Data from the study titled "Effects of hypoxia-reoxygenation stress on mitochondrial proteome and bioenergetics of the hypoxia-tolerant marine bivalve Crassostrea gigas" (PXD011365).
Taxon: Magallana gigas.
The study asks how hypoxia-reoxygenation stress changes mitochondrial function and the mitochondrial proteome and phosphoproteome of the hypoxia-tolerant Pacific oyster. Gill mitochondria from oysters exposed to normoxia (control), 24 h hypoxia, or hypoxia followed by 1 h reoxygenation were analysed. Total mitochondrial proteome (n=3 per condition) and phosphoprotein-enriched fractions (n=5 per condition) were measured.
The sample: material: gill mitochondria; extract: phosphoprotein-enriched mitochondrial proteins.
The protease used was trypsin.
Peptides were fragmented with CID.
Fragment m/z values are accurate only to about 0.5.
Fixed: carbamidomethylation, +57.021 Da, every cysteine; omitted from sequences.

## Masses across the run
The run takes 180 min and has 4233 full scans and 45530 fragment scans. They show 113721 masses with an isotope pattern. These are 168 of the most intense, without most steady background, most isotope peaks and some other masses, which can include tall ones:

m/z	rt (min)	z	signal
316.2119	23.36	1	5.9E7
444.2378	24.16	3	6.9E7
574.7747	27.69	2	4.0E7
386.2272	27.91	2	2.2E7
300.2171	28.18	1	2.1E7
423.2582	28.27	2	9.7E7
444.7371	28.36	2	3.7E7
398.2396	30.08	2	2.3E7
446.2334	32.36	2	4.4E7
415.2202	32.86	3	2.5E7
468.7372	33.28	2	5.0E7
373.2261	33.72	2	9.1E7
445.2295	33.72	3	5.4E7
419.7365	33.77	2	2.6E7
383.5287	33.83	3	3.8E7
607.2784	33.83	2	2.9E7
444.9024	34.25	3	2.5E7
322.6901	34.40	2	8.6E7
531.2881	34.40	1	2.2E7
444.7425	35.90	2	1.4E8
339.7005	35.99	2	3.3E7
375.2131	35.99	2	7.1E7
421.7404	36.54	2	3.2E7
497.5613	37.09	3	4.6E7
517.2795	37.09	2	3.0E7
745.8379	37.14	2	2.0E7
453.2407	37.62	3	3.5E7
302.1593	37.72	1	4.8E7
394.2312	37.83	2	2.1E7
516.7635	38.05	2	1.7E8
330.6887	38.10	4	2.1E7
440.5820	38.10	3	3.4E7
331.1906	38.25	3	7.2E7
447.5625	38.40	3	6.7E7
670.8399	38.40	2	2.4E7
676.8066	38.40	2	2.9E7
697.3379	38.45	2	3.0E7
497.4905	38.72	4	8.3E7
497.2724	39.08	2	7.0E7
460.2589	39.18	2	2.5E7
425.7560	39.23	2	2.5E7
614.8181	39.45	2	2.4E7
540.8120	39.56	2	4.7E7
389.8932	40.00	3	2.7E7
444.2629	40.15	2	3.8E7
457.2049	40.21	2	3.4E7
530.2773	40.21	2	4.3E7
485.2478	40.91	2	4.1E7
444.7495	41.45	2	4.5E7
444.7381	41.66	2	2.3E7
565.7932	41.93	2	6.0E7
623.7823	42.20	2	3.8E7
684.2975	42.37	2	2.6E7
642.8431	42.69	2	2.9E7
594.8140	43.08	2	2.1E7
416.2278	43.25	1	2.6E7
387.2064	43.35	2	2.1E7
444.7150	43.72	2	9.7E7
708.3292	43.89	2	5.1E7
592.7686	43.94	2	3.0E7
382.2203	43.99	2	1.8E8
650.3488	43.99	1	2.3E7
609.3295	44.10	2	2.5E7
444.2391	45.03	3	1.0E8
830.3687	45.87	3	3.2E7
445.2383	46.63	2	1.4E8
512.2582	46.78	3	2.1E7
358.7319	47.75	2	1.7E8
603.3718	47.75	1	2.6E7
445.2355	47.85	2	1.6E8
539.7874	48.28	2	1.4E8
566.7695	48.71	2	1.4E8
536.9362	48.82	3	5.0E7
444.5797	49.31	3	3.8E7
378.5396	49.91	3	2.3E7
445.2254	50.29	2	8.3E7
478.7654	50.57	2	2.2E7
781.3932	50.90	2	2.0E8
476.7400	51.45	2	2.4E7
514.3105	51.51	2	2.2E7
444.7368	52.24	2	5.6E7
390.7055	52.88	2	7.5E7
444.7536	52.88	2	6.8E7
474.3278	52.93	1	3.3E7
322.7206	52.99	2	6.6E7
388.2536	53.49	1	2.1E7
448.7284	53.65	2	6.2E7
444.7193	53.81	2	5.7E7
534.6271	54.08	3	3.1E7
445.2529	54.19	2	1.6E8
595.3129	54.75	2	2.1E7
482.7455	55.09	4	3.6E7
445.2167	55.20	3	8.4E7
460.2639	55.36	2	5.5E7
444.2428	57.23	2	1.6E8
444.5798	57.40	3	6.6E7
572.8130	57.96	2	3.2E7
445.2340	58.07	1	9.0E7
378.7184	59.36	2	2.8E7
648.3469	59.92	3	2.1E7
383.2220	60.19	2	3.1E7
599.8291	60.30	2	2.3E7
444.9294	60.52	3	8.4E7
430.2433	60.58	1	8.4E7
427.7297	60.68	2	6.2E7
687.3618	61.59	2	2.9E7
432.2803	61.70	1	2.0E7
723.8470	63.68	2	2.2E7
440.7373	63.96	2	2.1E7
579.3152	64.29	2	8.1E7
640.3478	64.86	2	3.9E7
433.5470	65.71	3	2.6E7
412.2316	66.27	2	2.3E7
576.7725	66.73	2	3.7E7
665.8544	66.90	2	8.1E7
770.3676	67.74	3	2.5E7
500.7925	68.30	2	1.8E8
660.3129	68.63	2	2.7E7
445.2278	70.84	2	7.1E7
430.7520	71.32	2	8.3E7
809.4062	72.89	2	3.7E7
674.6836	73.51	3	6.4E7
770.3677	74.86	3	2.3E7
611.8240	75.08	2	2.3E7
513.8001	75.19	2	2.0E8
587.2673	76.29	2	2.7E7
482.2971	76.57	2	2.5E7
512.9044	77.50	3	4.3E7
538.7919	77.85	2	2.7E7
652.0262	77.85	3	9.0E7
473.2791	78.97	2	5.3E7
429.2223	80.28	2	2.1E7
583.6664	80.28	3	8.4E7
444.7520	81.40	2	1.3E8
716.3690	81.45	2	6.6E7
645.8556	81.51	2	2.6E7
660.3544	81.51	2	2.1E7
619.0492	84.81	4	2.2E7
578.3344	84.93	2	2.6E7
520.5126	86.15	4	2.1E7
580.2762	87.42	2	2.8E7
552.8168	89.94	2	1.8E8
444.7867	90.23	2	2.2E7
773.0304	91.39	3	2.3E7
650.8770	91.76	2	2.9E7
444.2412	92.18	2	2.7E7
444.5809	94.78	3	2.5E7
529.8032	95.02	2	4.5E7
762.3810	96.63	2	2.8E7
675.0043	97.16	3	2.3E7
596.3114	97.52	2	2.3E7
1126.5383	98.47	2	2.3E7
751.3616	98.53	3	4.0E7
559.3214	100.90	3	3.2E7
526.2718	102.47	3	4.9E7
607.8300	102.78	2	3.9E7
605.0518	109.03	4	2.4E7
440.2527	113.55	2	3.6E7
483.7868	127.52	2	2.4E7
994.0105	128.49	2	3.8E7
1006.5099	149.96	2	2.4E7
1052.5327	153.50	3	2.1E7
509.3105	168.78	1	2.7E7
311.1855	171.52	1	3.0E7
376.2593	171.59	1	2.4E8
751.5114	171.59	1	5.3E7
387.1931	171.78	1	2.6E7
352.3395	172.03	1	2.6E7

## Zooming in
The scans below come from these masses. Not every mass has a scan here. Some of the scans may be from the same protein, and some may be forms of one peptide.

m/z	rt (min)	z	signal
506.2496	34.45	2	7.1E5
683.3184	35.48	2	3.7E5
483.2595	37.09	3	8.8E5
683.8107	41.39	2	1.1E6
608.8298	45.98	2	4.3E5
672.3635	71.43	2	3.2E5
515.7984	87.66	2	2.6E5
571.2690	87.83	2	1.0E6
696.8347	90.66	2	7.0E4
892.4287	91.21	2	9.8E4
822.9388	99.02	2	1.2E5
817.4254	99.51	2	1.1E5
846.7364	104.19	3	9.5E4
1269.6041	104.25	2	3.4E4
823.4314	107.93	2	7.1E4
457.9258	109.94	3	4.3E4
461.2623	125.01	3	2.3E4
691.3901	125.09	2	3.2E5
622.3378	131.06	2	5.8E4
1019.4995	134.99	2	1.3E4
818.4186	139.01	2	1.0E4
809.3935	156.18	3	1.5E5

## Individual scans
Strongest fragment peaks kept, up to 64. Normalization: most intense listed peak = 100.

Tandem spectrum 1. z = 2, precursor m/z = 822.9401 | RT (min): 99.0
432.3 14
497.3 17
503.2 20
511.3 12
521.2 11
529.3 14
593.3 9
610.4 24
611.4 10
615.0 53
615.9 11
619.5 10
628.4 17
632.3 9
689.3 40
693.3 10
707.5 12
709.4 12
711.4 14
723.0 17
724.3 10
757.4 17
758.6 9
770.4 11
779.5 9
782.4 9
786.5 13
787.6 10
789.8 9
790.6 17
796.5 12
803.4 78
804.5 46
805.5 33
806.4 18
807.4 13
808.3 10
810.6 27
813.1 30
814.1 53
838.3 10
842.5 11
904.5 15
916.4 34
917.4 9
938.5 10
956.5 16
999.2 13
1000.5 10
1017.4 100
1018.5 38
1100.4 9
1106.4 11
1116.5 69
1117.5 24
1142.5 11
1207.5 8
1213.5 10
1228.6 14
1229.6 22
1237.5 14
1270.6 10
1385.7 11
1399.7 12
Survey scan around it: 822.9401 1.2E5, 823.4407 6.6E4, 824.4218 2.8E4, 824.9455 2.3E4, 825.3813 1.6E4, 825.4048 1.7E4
What each peak is: y3 at 432.3, y4 at 503.2, y5 at 632.3, y6 at 689.3, y7 at 803.4, y8 at 916.4, y9 at 1017.4, y10 at 1116.5, y11 at 1229.6, y13(2+) at 723.0, b5 at 529.3, b6 at 628.4, b8 at 842.5, b9 at 956.5, b11 at 1142.5, b12 at 1213.5, b13 at 1399.7, y9-NH3 at 1000.5, b5-H2O at 511.3, b7-H2O at 711.4, b9-H2O at 938.5, precursor-H2O(2+) at 814.1, y7 13C at 804.5, y8 13C at 917.4, y9 13C at 1018.5, y10 13C at 1117.5
Putative IDs:
#1 LSQSLVTLNGEAWAR (99%)

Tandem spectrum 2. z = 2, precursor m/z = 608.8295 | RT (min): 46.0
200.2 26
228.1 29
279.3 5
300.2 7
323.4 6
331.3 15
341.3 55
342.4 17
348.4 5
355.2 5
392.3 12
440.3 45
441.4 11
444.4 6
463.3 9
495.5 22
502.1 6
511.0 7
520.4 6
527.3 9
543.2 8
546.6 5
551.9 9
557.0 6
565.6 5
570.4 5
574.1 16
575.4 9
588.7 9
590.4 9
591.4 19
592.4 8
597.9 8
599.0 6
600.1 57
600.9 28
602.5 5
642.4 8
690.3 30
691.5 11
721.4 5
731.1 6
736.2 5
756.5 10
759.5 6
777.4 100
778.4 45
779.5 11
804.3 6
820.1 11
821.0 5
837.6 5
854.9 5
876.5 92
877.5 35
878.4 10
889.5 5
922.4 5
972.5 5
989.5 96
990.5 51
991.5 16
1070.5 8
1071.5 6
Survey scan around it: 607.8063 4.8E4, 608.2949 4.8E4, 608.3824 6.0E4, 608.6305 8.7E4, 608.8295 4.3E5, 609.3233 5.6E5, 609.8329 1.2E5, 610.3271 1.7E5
What each peak is: y5 at 575.4, y6 at 690.3, y7 at 777.4, y8 at 876.5, y9 at 989.5, y9(2+) at 495.5, y10(2+) at 551.9, b2 at 228.1, b3 at 341.3, b4 at 440.3, b5 at 527.3, b6 at 642.4, b7 at 756.5, b10 at 1070.5, y7-H2O at 759.5, y9-NH3 at 972.5, a2 at 200.2, precursor-H2O(2+) at 600.1, b4 13C at 441.4, y6 13C at 691.5, y7 13C at 778.4, y8 13C at 877.5, y9 13C at 990.5, b10 13C at 1071.5
Putative IDs:
#1 NILVSDNNTVK (99%)

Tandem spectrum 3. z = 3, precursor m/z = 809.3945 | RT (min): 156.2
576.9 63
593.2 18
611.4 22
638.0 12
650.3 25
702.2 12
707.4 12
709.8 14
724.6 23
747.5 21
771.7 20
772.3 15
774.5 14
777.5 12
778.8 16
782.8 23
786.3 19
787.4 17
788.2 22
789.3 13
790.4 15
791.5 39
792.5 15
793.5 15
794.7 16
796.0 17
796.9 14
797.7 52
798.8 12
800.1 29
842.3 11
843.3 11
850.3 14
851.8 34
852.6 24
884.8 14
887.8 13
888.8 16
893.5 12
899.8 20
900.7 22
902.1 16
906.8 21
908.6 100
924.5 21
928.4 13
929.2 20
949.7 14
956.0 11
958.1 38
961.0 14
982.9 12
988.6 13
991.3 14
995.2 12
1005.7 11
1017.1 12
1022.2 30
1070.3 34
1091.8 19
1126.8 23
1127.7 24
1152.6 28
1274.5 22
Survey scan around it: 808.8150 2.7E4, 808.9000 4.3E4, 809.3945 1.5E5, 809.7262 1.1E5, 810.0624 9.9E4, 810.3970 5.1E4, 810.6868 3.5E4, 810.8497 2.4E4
What each peak is: y6 at 797.7, y9 at 1152.6, y9(2+) at 576.9, y11(2+) at 707.4, y13(2+) at 851.8, y14(2+) at 908.6, y15(2+) at 958.1, b6 at 611.4, b7 at 724.6, b11 at 1274.5, b11(2+) at 638.0, b16(2+) at 924.5, b17(2+) at 988.6, b18(2+) at 1070.3, b19(2+) at 1126.8, y5 or y10(2+) at 650.3, y18(2+) or b10 at 1127.7, y6 13C at 798.8
Putative IDs:
#1 ATPIEVLCENFPEEFAQYLR (99%)

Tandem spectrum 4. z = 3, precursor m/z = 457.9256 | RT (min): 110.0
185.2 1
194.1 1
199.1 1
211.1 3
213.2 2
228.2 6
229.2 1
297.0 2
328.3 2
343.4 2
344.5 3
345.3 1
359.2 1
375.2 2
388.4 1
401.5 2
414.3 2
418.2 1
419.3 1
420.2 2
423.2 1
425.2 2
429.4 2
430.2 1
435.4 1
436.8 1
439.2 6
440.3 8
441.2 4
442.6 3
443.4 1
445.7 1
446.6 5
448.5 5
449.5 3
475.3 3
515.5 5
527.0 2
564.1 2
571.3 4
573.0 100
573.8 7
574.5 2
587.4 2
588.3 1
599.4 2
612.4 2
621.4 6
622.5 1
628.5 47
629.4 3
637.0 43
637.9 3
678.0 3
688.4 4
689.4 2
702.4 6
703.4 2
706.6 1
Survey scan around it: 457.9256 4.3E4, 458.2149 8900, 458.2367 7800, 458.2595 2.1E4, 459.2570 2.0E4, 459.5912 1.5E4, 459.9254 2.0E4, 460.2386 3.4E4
What each peak is: y5 at 688.4, y8(2+) at 515.5, y9(2+) at 573.0, y10(2+) at 637.0, b2 at 228.2, b5 at 571.3, b2-NH3 at 211.1, b4-H2O at 440.3, y5 13C at 689.4
Putative IDs:
#1 VQDDILNWLKK (99%)

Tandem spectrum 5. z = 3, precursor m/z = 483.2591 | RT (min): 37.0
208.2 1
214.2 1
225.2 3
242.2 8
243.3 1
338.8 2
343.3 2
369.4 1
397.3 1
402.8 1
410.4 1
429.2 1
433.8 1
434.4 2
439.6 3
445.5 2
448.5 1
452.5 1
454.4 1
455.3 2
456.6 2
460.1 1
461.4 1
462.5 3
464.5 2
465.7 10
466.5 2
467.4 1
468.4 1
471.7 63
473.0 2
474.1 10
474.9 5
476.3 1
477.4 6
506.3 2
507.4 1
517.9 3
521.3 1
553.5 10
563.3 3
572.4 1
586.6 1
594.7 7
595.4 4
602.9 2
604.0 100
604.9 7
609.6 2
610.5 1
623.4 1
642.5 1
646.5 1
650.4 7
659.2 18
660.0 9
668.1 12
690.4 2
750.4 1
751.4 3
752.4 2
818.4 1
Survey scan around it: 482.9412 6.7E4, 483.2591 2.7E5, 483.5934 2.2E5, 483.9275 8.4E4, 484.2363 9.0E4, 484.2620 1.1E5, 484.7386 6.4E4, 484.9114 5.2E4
What each peak is: y5 at 563.3, y9(2+) at 517.9, y10(2+) at 553.5, y11(2+) at 604.0, y12(2+) at 668.1, b2 at 242.2, b2-NH3 at 225.2, precursor-H2O(3+) at 477.4
Putative IDs:
#1 LQTATEKLEEASK (99%)

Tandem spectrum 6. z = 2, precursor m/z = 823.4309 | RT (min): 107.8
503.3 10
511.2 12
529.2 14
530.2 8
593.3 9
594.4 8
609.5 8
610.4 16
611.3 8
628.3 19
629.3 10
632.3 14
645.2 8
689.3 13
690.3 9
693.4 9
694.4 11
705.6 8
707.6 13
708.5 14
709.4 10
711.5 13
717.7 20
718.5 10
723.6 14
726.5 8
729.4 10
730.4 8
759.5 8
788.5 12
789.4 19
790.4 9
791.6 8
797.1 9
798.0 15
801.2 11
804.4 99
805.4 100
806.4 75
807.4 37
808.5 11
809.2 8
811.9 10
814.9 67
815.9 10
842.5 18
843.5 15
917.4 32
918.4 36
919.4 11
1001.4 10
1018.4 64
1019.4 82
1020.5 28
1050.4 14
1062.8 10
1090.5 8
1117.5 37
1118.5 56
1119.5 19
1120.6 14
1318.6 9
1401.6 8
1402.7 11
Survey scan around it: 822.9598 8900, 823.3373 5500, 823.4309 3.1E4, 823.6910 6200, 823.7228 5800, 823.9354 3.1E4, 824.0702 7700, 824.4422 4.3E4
Relative to scan 1, this peptide measures about 0.98 Da heavier. Shared peaks include that scan's b5, b6, b8, y4, y5 and y6.
What each peak is: y4 at 503.3, y5 at 632.3, y6 at 689.3, y7 at 804.4, y8 at 917.4, y9 at 1018.4, y10 at 1117.5, b5 at 529.2, b6 at 628.3, b7 at 729.4, b8 at 842.5, y9-NH3 at 1001.4, b5-H2O at 511.2, b6-H2O at 610.4, b6 13C at 629.3
Putative IDs:
#1 LSQSLVTLN(deam)GEAWAR (98%)

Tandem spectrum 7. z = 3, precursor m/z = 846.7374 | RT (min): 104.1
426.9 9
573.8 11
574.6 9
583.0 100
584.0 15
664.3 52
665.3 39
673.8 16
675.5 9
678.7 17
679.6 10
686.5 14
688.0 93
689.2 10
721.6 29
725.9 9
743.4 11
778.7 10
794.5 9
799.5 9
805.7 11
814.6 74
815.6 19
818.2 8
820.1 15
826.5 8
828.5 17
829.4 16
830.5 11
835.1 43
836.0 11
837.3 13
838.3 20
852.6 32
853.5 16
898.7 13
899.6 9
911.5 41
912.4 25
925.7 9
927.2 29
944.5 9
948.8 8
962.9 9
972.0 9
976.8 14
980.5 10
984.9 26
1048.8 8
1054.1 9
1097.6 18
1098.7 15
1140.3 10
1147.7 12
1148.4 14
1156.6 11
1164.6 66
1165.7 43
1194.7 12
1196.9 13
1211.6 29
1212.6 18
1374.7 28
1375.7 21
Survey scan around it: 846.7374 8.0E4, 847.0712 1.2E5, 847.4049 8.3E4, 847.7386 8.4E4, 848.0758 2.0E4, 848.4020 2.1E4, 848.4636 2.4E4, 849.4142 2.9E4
What each peak is: y7 at 852.6, y7(2+) at 426.9, y8 at 980.5, y10 at 1164.6, y10(2+) at 583.0, y11(2+) at 664.3, y12(2+) at 721.6, y13(2+) at 814.6, y15(2+) at 898.7, y16(2+) at 927.2, y18(2+) at 1048.8, y20(2+) at 1156.6, b6 at 686.5, b7 at 743.4, b9 at 911.5, b10 at 1097.6, b11 at 1211.6, b12 at 1374.7, b12(2+) at 688.0, b20(2+) at 1140.3, b21(2+) at 1196.9, b15-H2O(2+) at 835.1, y20-H2O(2+) or y10-NH3 at 1147.7, y7 13C at 853.5, b9 13C at 912.4, b10 13C at 1098.7, y10 13C at 1165.7, b11 13C at 1212.6, b12 13C at 1375.7
Putative IDs:
#1 IIDTQDGPAWNYPSQPYTCAIK (99%)

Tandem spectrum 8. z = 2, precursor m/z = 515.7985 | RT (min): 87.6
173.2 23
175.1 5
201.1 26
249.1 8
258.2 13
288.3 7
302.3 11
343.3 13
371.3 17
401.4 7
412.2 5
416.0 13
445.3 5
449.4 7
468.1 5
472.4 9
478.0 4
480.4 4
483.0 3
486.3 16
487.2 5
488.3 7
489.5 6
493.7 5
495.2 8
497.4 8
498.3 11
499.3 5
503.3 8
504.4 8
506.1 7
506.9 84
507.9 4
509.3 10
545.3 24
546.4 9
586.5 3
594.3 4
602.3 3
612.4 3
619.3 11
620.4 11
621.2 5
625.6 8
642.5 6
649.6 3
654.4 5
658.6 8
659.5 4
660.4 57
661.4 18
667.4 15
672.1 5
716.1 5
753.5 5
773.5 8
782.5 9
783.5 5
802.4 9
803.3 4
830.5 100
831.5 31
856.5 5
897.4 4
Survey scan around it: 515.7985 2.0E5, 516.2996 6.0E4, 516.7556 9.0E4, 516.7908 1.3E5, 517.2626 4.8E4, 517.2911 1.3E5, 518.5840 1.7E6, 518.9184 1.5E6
What each peak is: y1 at 175.1, y2 at 288.3, y3 at 401.4, y4 at 488.3, y5 at 545.3, y6 at 660.4, y7 at 773.5, y8 at 830.5, y8(2+) at 416.0, y9(2+) at 472.4, b2 at 201.1, b3 at 258.2, b4 at 371.3, b5 at 486.3, b9 at 856.5, b7-H2O at 612.4, a2 at 173.2, a4 at 343.3, precursor-H2O(2+) at 506.9, b5 13C at 487.2, y5 13C at 546.4, y6 13C at 661.4, y8 13C at 831.5
Putative IDs:
#1 SLGLN(deam)GSLIR (99%)

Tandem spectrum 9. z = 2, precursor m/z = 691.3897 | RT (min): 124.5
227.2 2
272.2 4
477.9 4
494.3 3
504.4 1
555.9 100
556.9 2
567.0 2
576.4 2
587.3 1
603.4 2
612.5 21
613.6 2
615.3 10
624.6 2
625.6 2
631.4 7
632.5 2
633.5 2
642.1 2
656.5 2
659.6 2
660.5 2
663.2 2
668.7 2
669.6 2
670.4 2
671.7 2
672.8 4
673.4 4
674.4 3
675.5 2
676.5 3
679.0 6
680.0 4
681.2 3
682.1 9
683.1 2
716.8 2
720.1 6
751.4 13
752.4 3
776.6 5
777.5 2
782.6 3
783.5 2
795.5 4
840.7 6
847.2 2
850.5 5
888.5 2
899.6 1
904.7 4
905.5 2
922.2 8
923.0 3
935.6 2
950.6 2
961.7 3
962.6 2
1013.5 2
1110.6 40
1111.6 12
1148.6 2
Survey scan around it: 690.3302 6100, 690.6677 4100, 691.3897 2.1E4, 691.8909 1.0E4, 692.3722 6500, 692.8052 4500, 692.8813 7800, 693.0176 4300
What each peak is: y4 at 494.3, y7 at 751.4, y8 at 850.5, y9 at 1013.5, y10 at 1110.6, y10(2+) at 555.9, y11(2+) at 612.5, b3 at 272.2, b6 at 631.4, b9 at 888.5, b11 at 1148.6, precursor-H2O(2+) at 682.1, b6 13C at 632.5, y7 13C at 752.4, y10 13C at 1111.6
Putative IDs:
#1 SALPYVGSIFLSK (99%)

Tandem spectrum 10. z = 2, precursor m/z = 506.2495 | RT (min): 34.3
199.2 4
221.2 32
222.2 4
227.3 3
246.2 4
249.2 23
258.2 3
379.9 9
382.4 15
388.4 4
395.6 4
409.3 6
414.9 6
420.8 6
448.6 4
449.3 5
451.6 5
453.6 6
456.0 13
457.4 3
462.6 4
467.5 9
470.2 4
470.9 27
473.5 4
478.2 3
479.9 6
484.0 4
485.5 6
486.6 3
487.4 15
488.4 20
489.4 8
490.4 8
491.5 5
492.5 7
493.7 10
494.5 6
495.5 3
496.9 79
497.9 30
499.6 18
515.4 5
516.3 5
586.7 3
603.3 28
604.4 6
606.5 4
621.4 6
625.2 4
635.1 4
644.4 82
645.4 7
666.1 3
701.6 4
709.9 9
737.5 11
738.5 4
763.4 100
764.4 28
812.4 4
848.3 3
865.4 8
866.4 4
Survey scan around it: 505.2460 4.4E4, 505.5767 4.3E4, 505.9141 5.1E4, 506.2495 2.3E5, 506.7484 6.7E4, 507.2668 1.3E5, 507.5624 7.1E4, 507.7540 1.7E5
What each peak is: y3 at 388.4, y4 at 516.3, y5 at 603.3, y6 at 763.4, y6(2+) at 382.4, y7(2+) at 456.0, b2 at 249.2, b3 at 409.3, b6 at 737.5, b7 at 865.4, b4-H2O at 478.2, b7-NH3 at 848.3, a2 at 221.2, precursor-H2O(2+) at 496.9, y5 13C at 604.4, b6 13C at 738.5, y6 13C at 764.4, b7 13C at 866.4
Putative IDs:
#1 TFCSQLQK (99%)

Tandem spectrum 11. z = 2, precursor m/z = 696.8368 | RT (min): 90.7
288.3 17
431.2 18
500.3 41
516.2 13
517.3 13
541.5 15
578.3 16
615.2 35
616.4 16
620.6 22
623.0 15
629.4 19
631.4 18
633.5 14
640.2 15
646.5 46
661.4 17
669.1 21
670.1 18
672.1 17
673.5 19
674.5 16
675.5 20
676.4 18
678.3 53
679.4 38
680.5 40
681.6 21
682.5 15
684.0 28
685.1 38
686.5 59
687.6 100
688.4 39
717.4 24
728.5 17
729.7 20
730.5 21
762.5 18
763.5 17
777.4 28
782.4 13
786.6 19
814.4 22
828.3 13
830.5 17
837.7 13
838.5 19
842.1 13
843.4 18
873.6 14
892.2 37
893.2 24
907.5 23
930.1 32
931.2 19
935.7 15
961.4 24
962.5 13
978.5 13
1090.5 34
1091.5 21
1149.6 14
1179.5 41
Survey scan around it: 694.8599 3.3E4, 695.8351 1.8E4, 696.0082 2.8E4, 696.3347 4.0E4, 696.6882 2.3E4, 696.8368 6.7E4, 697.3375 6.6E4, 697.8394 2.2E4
What each peak is: y6 at 646.5, y7 at 717.4, y8 at 830.5, y11 at 1179.5, b11 at 1149.6, precursor-H2O(2+) at 687.6
Putative IDs:
#1 NVSDFLAESDAPK (98%)

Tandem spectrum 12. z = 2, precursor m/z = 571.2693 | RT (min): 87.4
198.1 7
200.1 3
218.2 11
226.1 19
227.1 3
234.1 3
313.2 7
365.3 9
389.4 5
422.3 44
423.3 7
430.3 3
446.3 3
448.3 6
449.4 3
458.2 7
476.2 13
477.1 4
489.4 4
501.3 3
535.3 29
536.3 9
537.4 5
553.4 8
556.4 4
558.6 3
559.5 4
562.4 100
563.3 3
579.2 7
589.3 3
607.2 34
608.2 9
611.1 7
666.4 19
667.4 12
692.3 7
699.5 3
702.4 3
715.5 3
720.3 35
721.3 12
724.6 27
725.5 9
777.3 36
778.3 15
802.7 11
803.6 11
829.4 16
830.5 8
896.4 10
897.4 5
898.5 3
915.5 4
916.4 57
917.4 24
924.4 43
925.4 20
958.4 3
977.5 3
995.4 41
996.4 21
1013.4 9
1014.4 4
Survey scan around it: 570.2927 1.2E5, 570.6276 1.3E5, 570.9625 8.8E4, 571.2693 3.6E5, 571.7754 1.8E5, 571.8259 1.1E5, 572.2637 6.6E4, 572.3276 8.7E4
What each peak is: nothing assigned
Putative IDs: unknown

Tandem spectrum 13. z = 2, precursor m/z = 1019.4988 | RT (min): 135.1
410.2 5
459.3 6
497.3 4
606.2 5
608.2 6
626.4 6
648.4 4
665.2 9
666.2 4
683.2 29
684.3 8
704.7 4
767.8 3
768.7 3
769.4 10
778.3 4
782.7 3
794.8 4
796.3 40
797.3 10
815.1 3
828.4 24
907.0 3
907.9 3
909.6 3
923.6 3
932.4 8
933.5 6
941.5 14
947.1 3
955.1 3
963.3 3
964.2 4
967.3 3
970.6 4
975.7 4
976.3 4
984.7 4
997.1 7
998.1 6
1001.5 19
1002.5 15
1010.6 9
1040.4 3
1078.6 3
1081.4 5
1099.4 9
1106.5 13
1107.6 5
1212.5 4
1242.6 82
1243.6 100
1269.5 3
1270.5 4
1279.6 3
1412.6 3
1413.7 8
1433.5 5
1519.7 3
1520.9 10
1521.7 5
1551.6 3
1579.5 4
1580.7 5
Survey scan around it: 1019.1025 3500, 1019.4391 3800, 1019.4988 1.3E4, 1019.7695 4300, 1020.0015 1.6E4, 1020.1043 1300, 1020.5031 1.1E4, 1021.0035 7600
What each peak is: y5 at 459.3, y6 at 606.2, y7 at 769.4, y8 at 932.4, y11 at 1242.6, y13 at 1412.6, b4 at 410.2, b5 at 497.3, b6 at 626.4, b7 at 683.2, b8 at 796.3, b11 at 1106.5, b12 at 1269.5, b6-H2O at 608.2, b7-H2O at 665.2, b8-H2O at 778.3, a11 at 1078.6, precursor-H2O(2+) at 1010.6, b7 13C at 684.3, b8 13C at 797.3, y8 13C at 933.5, b11 13C at 1107.6
Putative IDs:
#1 (pyro)-QLGQSEGIPNVYYFGPSAK (99%)

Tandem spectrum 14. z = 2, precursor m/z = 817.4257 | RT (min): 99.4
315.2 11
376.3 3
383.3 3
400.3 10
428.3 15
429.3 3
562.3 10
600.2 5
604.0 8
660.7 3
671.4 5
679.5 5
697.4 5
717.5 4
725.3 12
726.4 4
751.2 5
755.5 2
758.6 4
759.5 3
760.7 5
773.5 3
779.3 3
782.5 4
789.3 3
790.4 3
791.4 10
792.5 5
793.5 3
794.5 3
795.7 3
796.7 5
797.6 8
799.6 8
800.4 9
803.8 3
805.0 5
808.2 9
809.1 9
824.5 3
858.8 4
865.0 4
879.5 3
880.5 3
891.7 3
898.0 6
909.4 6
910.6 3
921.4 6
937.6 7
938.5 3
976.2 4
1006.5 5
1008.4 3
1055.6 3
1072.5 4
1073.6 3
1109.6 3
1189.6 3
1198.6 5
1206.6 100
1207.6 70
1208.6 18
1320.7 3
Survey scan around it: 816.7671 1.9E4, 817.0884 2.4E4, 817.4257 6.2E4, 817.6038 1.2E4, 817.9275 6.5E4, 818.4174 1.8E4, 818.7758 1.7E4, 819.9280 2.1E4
What each peak is: y3 at 376.3, y5 at 562.3, y6 at 725.3, y7 at 824.5, y8 at 937.6, y9 at 1008.4, y10 at 1109.6, y11 at 1206.6, y13(2+) at 717.5, b3 at 315.2, b4 at 428.3, b7 at 697.4, b10 at 1072.5, y11-NH3 at 1189.6, b10-NH3 at 1055.6, a4 at 400.3, a8 at 782.5, precursor-H2O(2+) at 808.2, b4 13C at 429.3, y6 13C at 726.4, y8 13C at 938.5, b10 13C at 1073.6, y11 13C at 1207.6
Putative IDs:
#1 SLNIPTAIVYGENDK (99%)

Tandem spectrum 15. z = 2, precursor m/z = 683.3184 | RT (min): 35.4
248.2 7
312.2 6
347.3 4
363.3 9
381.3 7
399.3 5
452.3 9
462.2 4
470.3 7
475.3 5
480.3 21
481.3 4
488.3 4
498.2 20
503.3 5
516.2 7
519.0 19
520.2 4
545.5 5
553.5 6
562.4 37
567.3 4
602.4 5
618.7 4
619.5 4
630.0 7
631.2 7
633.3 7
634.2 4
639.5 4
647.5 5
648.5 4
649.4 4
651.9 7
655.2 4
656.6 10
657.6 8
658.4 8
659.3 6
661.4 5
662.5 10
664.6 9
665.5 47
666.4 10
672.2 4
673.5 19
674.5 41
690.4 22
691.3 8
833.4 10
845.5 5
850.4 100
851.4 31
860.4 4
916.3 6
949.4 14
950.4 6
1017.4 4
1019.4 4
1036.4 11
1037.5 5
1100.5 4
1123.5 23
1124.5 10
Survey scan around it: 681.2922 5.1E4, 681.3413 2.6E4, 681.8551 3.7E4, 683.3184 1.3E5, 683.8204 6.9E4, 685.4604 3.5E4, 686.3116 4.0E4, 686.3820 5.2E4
What each peak is: y2 at 248.2, y3 at 347.3, y4 at 462.2, y6 at 633.3, y7 at 690.4, y8 at 850.4, y9 at 949.4, y9(2+) at 475.3, y10 at 1036.4, y10(2+) at 519.0, y11 at 1123.5, y11(2+) at 562.4, b5 at 516.2, y8-NH3 at 833.4, b3-H2O at 312.2, b4-H2O at 399.3, b5-H2O at 498.2, b6-H2O at 658.4, b11-H2O at 1100.5, a5 at 488.3, precursor-H2O(2+) at 674.5, y6 13C at 634.2, y7 13C at 691.3, y8 13C at 851.4, y9 13C at 950.4, y10 13C at 1037.5, y11 13C at 1124.5
Putative IDs:
#1 EISSVCGNGDVTK (99%)

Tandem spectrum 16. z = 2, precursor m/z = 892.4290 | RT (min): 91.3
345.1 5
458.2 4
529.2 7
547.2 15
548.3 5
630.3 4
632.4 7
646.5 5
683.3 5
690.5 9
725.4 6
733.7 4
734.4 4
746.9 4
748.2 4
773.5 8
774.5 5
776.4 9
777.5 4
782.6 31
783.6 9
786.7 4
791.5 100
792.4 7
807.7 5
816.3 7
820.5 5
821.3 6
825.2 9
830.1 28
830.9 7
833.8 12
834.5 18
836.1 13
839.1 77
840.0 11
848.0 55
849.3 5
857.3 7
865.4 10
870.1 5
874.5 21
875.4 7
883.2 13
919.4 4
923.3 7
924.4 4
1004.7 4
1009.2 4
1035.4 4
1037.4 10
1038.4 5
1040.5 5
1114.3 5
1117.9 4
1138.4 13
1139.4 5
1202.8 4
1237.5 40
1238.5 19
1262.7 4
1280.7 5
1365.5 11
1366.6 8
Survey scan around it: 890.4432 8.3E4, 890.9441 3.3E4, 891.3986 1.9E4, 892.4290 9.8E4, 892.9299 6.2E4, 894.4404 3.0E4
What each peak is: y5 at 547.2, y12 at 1280.7, b7 at 776.4, b8 at 923.3, b9 at 1037.4, b10 at 1138.4, b11 at 1237.5, b12 at 1365.5, b15(2+) at 848.0, y5-H2O at 529.2, y12-H2O at 1262.7, b6-H2O at 630.3, b15-H2O(2+) at 839.1, y14-H2O(2+) or b14-H2O(2+) at 782.6, y14(2+) or b14(2+) at 791.5, precursor-H2O(2+) at 883.2, y5 13C at 548.3, b7 13C at 777.5, b8 13C at 924.4, b9 13C at 1038.4, b10 13C at 1139.4, b11 13C at 1238.5, b12 13C at 1366.6
Putative IDs:
#1 TTWDGSKFNTVQTDIA (99%)

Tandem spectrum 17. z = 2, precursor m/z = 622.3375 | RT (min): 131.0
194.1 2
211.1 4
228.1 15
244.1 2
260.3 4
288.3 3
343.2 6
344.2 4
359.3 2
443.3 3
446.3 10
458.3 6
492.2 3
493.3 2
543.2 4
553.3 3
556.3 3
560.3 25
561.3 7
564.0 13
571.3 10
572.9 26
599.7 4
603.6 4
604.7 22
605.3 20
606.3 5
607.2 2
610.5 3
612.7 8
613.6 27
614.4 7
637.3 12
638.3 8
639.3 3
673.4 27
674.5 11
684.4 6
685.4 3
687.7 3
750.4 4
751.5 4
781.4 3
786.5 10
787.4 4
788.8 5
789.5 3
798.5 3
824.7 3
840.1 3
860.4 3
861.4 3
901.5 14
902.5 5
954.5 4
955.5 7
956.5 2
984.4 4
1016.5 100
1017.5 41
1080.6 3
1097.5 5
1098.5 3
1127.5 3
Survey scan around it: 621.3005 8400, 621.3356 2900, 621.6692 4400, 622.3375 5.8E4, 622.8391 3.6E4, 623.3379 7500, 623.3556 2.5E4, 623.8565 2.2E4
Compared with scan 4, the neutral mass is about 128.09 Da lighter. The peaks in common include that scan's b2 and b5. Shifted by that mass, divided by the ion's charge: that scan's y5 to 560.3 (y4 here), y10(2+) to 572.9 (y9(2+) here).
What each peak is: y2 at 260.3, y3 at 446.3, y4 at 560.3, y5 at 673.4, y6 at 786.5, y7 at 901.5, y8 at 1016.5, y9(2+) at 572.9, b2 at 228.1, b3 at 343.2, b4 at 458.3, b5 at 571.3, b6 at 684.4, b7 at 798.5, b8 at 984.4, b9 at 1097.5, y9-NH3 at 1127.5, y9-H2O(2+) at 564.0, b2-NH3 at 211.1, b5-H2O at 553.3, b7-NH3 at 781.4, b9-NH3 at 1080.6, precursor-H2O(2+) at 613.6, y4 13C at 561.3, y5 13C at 674.5, b6 13C at 685.4, y6 13C at 787.4, y7 13C at 902.5, y8 13C at 1017.5, b9 13C at 1098.5
Putative IDs:
#1 VQDDILNWLK (99%)

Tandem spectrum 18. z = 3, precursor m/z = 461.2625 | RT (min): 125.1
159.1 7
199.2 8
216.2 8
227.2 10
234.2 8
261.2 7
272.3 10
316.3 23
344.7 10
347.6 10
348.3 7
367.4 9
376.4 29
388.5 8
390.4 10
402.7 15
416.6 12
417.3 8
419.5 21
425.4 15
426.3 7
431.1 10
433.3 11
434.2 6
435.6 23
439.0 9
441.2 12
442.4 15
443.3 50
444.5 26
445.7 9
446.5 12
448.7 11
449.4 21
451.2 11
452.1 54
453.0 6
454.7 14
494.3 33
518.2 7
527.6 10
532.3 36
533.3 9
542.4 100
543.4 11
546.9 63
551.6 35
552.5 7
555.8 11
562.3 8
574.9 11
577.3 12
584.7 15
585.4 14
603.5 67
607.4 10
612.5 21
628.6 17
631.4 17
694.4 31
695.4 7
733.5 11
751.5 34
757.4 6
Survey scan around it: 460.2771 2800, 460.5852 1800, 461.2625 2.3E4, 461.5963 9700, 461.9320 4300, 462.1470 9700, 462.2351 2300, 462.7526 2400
Same neutral mass as scan 9, at another charge. Recurring here: that scan's b3, b6, y4, y7, y10(2+) and y11(2+).
What each peak is: y2 at 234.2, y4 at 494.3, y5 at 607.4, y6 at 694.4, y7 at 751.5, y7(2+) at 376.4, y10(2+) at 555.8, y11(2+) at 612.5, b2 at 159.1, b3 at 272.3, b5 at 532.3, b6 at 631.4, b6(2+) at 316.3, b7(2+) at 344.7, b8(2+) at 388.5, b10(2+) at 518.2, b11(2+) at 574.9, y2-H2O at 216.2, b8-H2O at 757.4, b5 13C at 533.3, y6 13C at 695.4
Putative IDs:
#1 SALPYVGSIFLSK (99%)

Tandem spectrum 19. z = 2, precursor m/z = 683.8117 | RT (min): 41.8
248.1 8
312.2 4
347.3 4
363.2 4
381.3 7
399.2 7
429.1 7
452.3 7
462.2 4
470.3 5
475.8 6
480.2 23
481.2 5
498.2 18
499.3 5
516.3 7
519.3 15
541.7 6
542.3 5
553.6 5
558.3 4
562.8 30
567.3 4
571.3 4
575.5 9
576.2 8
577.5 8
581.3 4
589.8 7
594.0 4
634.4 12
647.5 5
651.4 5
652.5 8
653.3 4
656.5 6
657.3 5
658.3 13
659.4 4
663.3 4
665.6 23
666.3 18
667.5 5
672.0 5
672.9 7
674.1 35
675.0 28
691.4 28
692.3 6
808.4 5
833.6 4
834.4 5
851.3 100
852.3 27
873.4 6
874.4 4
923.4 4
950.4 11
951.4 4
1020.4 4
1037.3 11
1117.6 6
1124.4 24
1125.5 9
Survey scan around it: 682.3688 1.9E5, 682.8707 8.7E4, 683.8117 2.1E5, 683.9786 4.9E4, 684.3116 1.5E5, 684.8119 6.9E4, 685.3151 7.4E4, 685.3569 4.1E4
Relative to scan 15, this peptide measures about 0.99 Da heavier. Shared peaks include that scan's b5, y2, y3, y4 and y11(2+).
What each peak is: y2 at 248.1, y3 at 347.3, y4 at 462.2, y5 at 519.3, y6 at 634.4, y7 at 691.4, y8 at 851.3, y9 at 950.4, y9(2+) at 475.8, y10 at 1037.3, y11 at 1124.4, y11(2+) at 562.8, b5 at 516.3, b3-H2O at 312.2, b4-H2O at 399.2, b5-H2O at 498.2, b6-H2O at 658.3, b5-H2O 13C at 499.3, b6-H2O 13C at 659.4, y7 13C at 692.3, y8 13C at 852.3, y9 13C at 951.4, y11 13C at 1125.5
Putative IDs:
#1 EISSVCGN(deam)GDVTK (98%)

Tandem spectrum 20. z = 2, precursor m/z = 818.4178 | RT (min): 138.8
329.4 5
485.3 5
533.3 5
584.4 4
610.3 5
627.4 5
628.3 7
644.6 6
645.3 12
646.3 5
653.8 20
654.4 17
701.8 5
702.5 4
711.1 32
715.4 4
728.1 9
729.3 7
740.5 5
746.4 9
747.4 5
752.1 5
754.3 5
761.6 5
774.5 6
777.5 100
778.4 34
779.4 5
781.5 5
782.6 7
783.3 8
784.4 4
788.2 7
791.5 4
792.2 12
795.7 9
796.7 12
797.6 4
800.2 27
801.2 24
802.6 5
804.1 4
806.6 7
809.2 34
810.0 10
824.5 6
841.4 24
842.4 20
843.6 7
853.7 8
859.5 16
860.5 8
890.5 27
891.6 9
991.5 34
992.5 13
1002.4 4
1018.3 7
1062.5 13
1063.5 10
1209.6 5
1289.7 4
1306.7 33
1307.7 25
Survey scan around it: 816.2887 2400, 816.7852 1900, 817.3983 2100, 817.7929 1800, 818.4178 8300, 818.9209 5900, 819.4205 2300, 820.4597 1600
What each peak is: y3 at 329.4, y5 at 533.3, y7 at 777.5, y8 at 890.5, y9 at 991.5, y10 at 1062.5, y11 at 1209.6, y12 at 1306.7, y12(2+) at 653.8, y13(2+) at 711.1, y14(2+) at 761.6, b6 at 645.3, b7 at 746.4, b8 at 859.5, b12 at 1307.7, b6-H2O at 627.4, b6-NH3 at 628.3, b8-H2O at 841.4, precursor-H2O(2+) at 809.2, b6 13C at 646.3, b7 13C at 747.4, y7 13C at 778.4, b8 13C at 860.5, y8 13C at 891.6, y9 13C at 992.5, y10 13C at 1063.5
Putative IDs:
#1 NTNPFATLPFGFGPR (99%)

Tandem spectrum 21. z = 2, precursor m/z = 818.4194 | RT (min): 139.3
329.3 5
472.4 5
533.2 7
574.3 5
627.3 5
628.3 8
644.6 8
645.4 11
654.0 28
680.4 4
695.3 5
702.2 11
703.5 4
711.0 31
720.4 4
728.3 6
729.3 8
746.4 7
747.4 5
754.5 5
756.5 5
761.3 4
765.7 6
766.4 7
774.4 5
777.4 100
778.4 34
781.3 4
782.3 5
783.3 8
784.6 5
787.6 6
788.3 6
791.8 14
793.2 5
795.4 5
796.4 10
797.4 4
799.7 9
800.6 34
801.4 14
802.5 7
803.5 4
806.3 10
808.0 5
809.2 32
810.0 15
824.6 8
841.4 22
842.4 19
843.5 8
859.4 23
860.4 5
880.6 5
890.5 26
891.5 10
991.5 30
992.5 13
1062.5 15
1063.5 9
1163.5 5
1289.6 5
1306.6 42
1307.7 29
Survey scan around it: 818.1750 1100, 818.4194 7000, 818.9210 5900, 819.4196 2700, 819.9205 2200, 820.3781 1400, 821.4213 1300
Same precursor as scan 20. The peaks in common include that scan's y7, y8, y9, y10, y12, y12(2+), y13(2+) and y14(2+).
What each peak is: y3 at 329.3, y5 at 533.2, y6 at 680.4, y7 at 777.4, y8 at 890.5, y9 at 991.5, y10 at 1062.5, y12 at 1306.6, y12(2+) at 654.0, y13(2+) at 711.0, y14(2+) at 761.3, b5 at 574.3, b6 at 645.4, b7 at 746.4, b8 at 859.4, b12 at 1307.7, b6-H2O at 627.3, b6-NH3 at 628.3, b7-H2O at 728.3, b7-NH3 at 729.3, b8-H2O at 841.4, precursor-H2O(2+) at 809.2, y7 13C at 778.4, b8 13C at 860.4, y8 13C at 891.5, y9 13C at 992.5, y10 13C at 1063.5
Putative IDs:
#1 NTNPFATLPFGFGPR (99%)

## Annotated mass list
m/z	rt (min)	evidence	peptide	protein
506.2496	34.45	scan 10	TFCSQLQK	Cytochrome P450 10 (A0A8W8JEC6)
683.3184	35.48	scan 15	EISSVCGNGDVTK	Cytochrome P450 10 (A0A8W8JEC6)
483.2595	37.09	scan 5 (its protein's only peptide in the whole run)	LQTATEKLEEASK	Tropomyosin (Q95WY0) (rests on one peptide)
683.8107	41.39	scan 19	EISSVCGN(deam)GDVTK	Cytochrome P450 10 (A0A8W8JEC6)
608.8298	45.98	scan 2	NILVSDNNTVK	Tyrosine-protein kinase (K1Q9U0)
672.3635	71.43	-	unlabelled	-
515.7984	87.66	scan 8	SLGLN(deam)GSLIR	peptidyl-tRNA hydrolase (K1RWP3)
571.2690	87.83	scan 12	unlabelled	-
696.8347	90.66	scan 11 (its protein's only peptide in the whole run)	NVSDFLAESDAPK	DZF domain-containing protein (A0A8W8HVN3) (rests on one peptide)
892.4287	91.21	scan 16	TTWDGSKFNTVQTDIA	Adenylyl cyclase-associated protein (K1QI97)
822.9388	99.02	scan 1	LSQSLVTLNGEAWAR	Cytochrome P450 10 (A0A8W8JEC6)
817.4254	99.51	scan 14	SLNIPTAIVYGENDK	Protein ABHD14A (K1QQU9)
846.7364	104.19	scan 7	IIDTQDGPAWNYPSQPYTCAIK	Sorting nexin-33 (K1PNG7)
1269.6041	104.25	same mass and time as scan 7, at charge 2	IIDTQDGPAWNYPSQPYTCAIK	Sorting nexin-33 (K1PNG7)
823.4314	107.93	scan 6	LSQSLVTLN(deam)GEAWAR	Cytochrome P450 10 (A0A8W8JEC6)
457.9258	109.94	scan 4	VQDDILNWLKK	Serine aminopeptidase S33 domain-containing protein (A0A8W8LNE1)
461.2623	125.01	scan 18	SALPYVGSIFLSK	Cytochrome P450 10 (A0A8W8JEC6)
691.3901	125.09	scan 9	SALPYVGSIFLSK	Cytochrome P450 10 (A0A8W8JEC6)
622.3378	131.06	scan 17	VQDDILNWLK	Serine aminopeptidase S33 domain-containing protein (A0A8W8LNE1)
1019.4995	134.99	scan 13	(pyro)-QLGQSEGIPNVYYFGPSAK	non-specific serine/threonine protein kinase (A0A8W8HLG3)
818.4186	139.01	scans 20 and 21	NTNPFATLPFGFGPR	a variant or close relative of Cytochrome P450 10 (A0A8W8JEC6)
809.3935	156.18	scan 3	ATPIEVLCENFPEEFAQYLR	non-specific serine/threonine protein kinase (A0A8W8HLG3)

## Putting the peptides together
- Scans 1, 6, 9, 10, 15, 18, 19, 20 and 21: 5 peptides of Cytochrome P450 10 (A0A8W8JEC6, Magallana gigas) or of its close relatives.
- Scans 3 and 13: 2 peptides of non-specific serine/threonine protein kinase (A0A8W8HLG3, Magallana gigas). These scans cover residues 89-107 and 267-286 of its 460 residues.
- Scans 4 and 17: 2 peptides of Serine aminopeptidase S33 domain-containing protein (A0A8W8LNE1, Magallana gigas). These scans cover residues 270-280 of its 282 residues.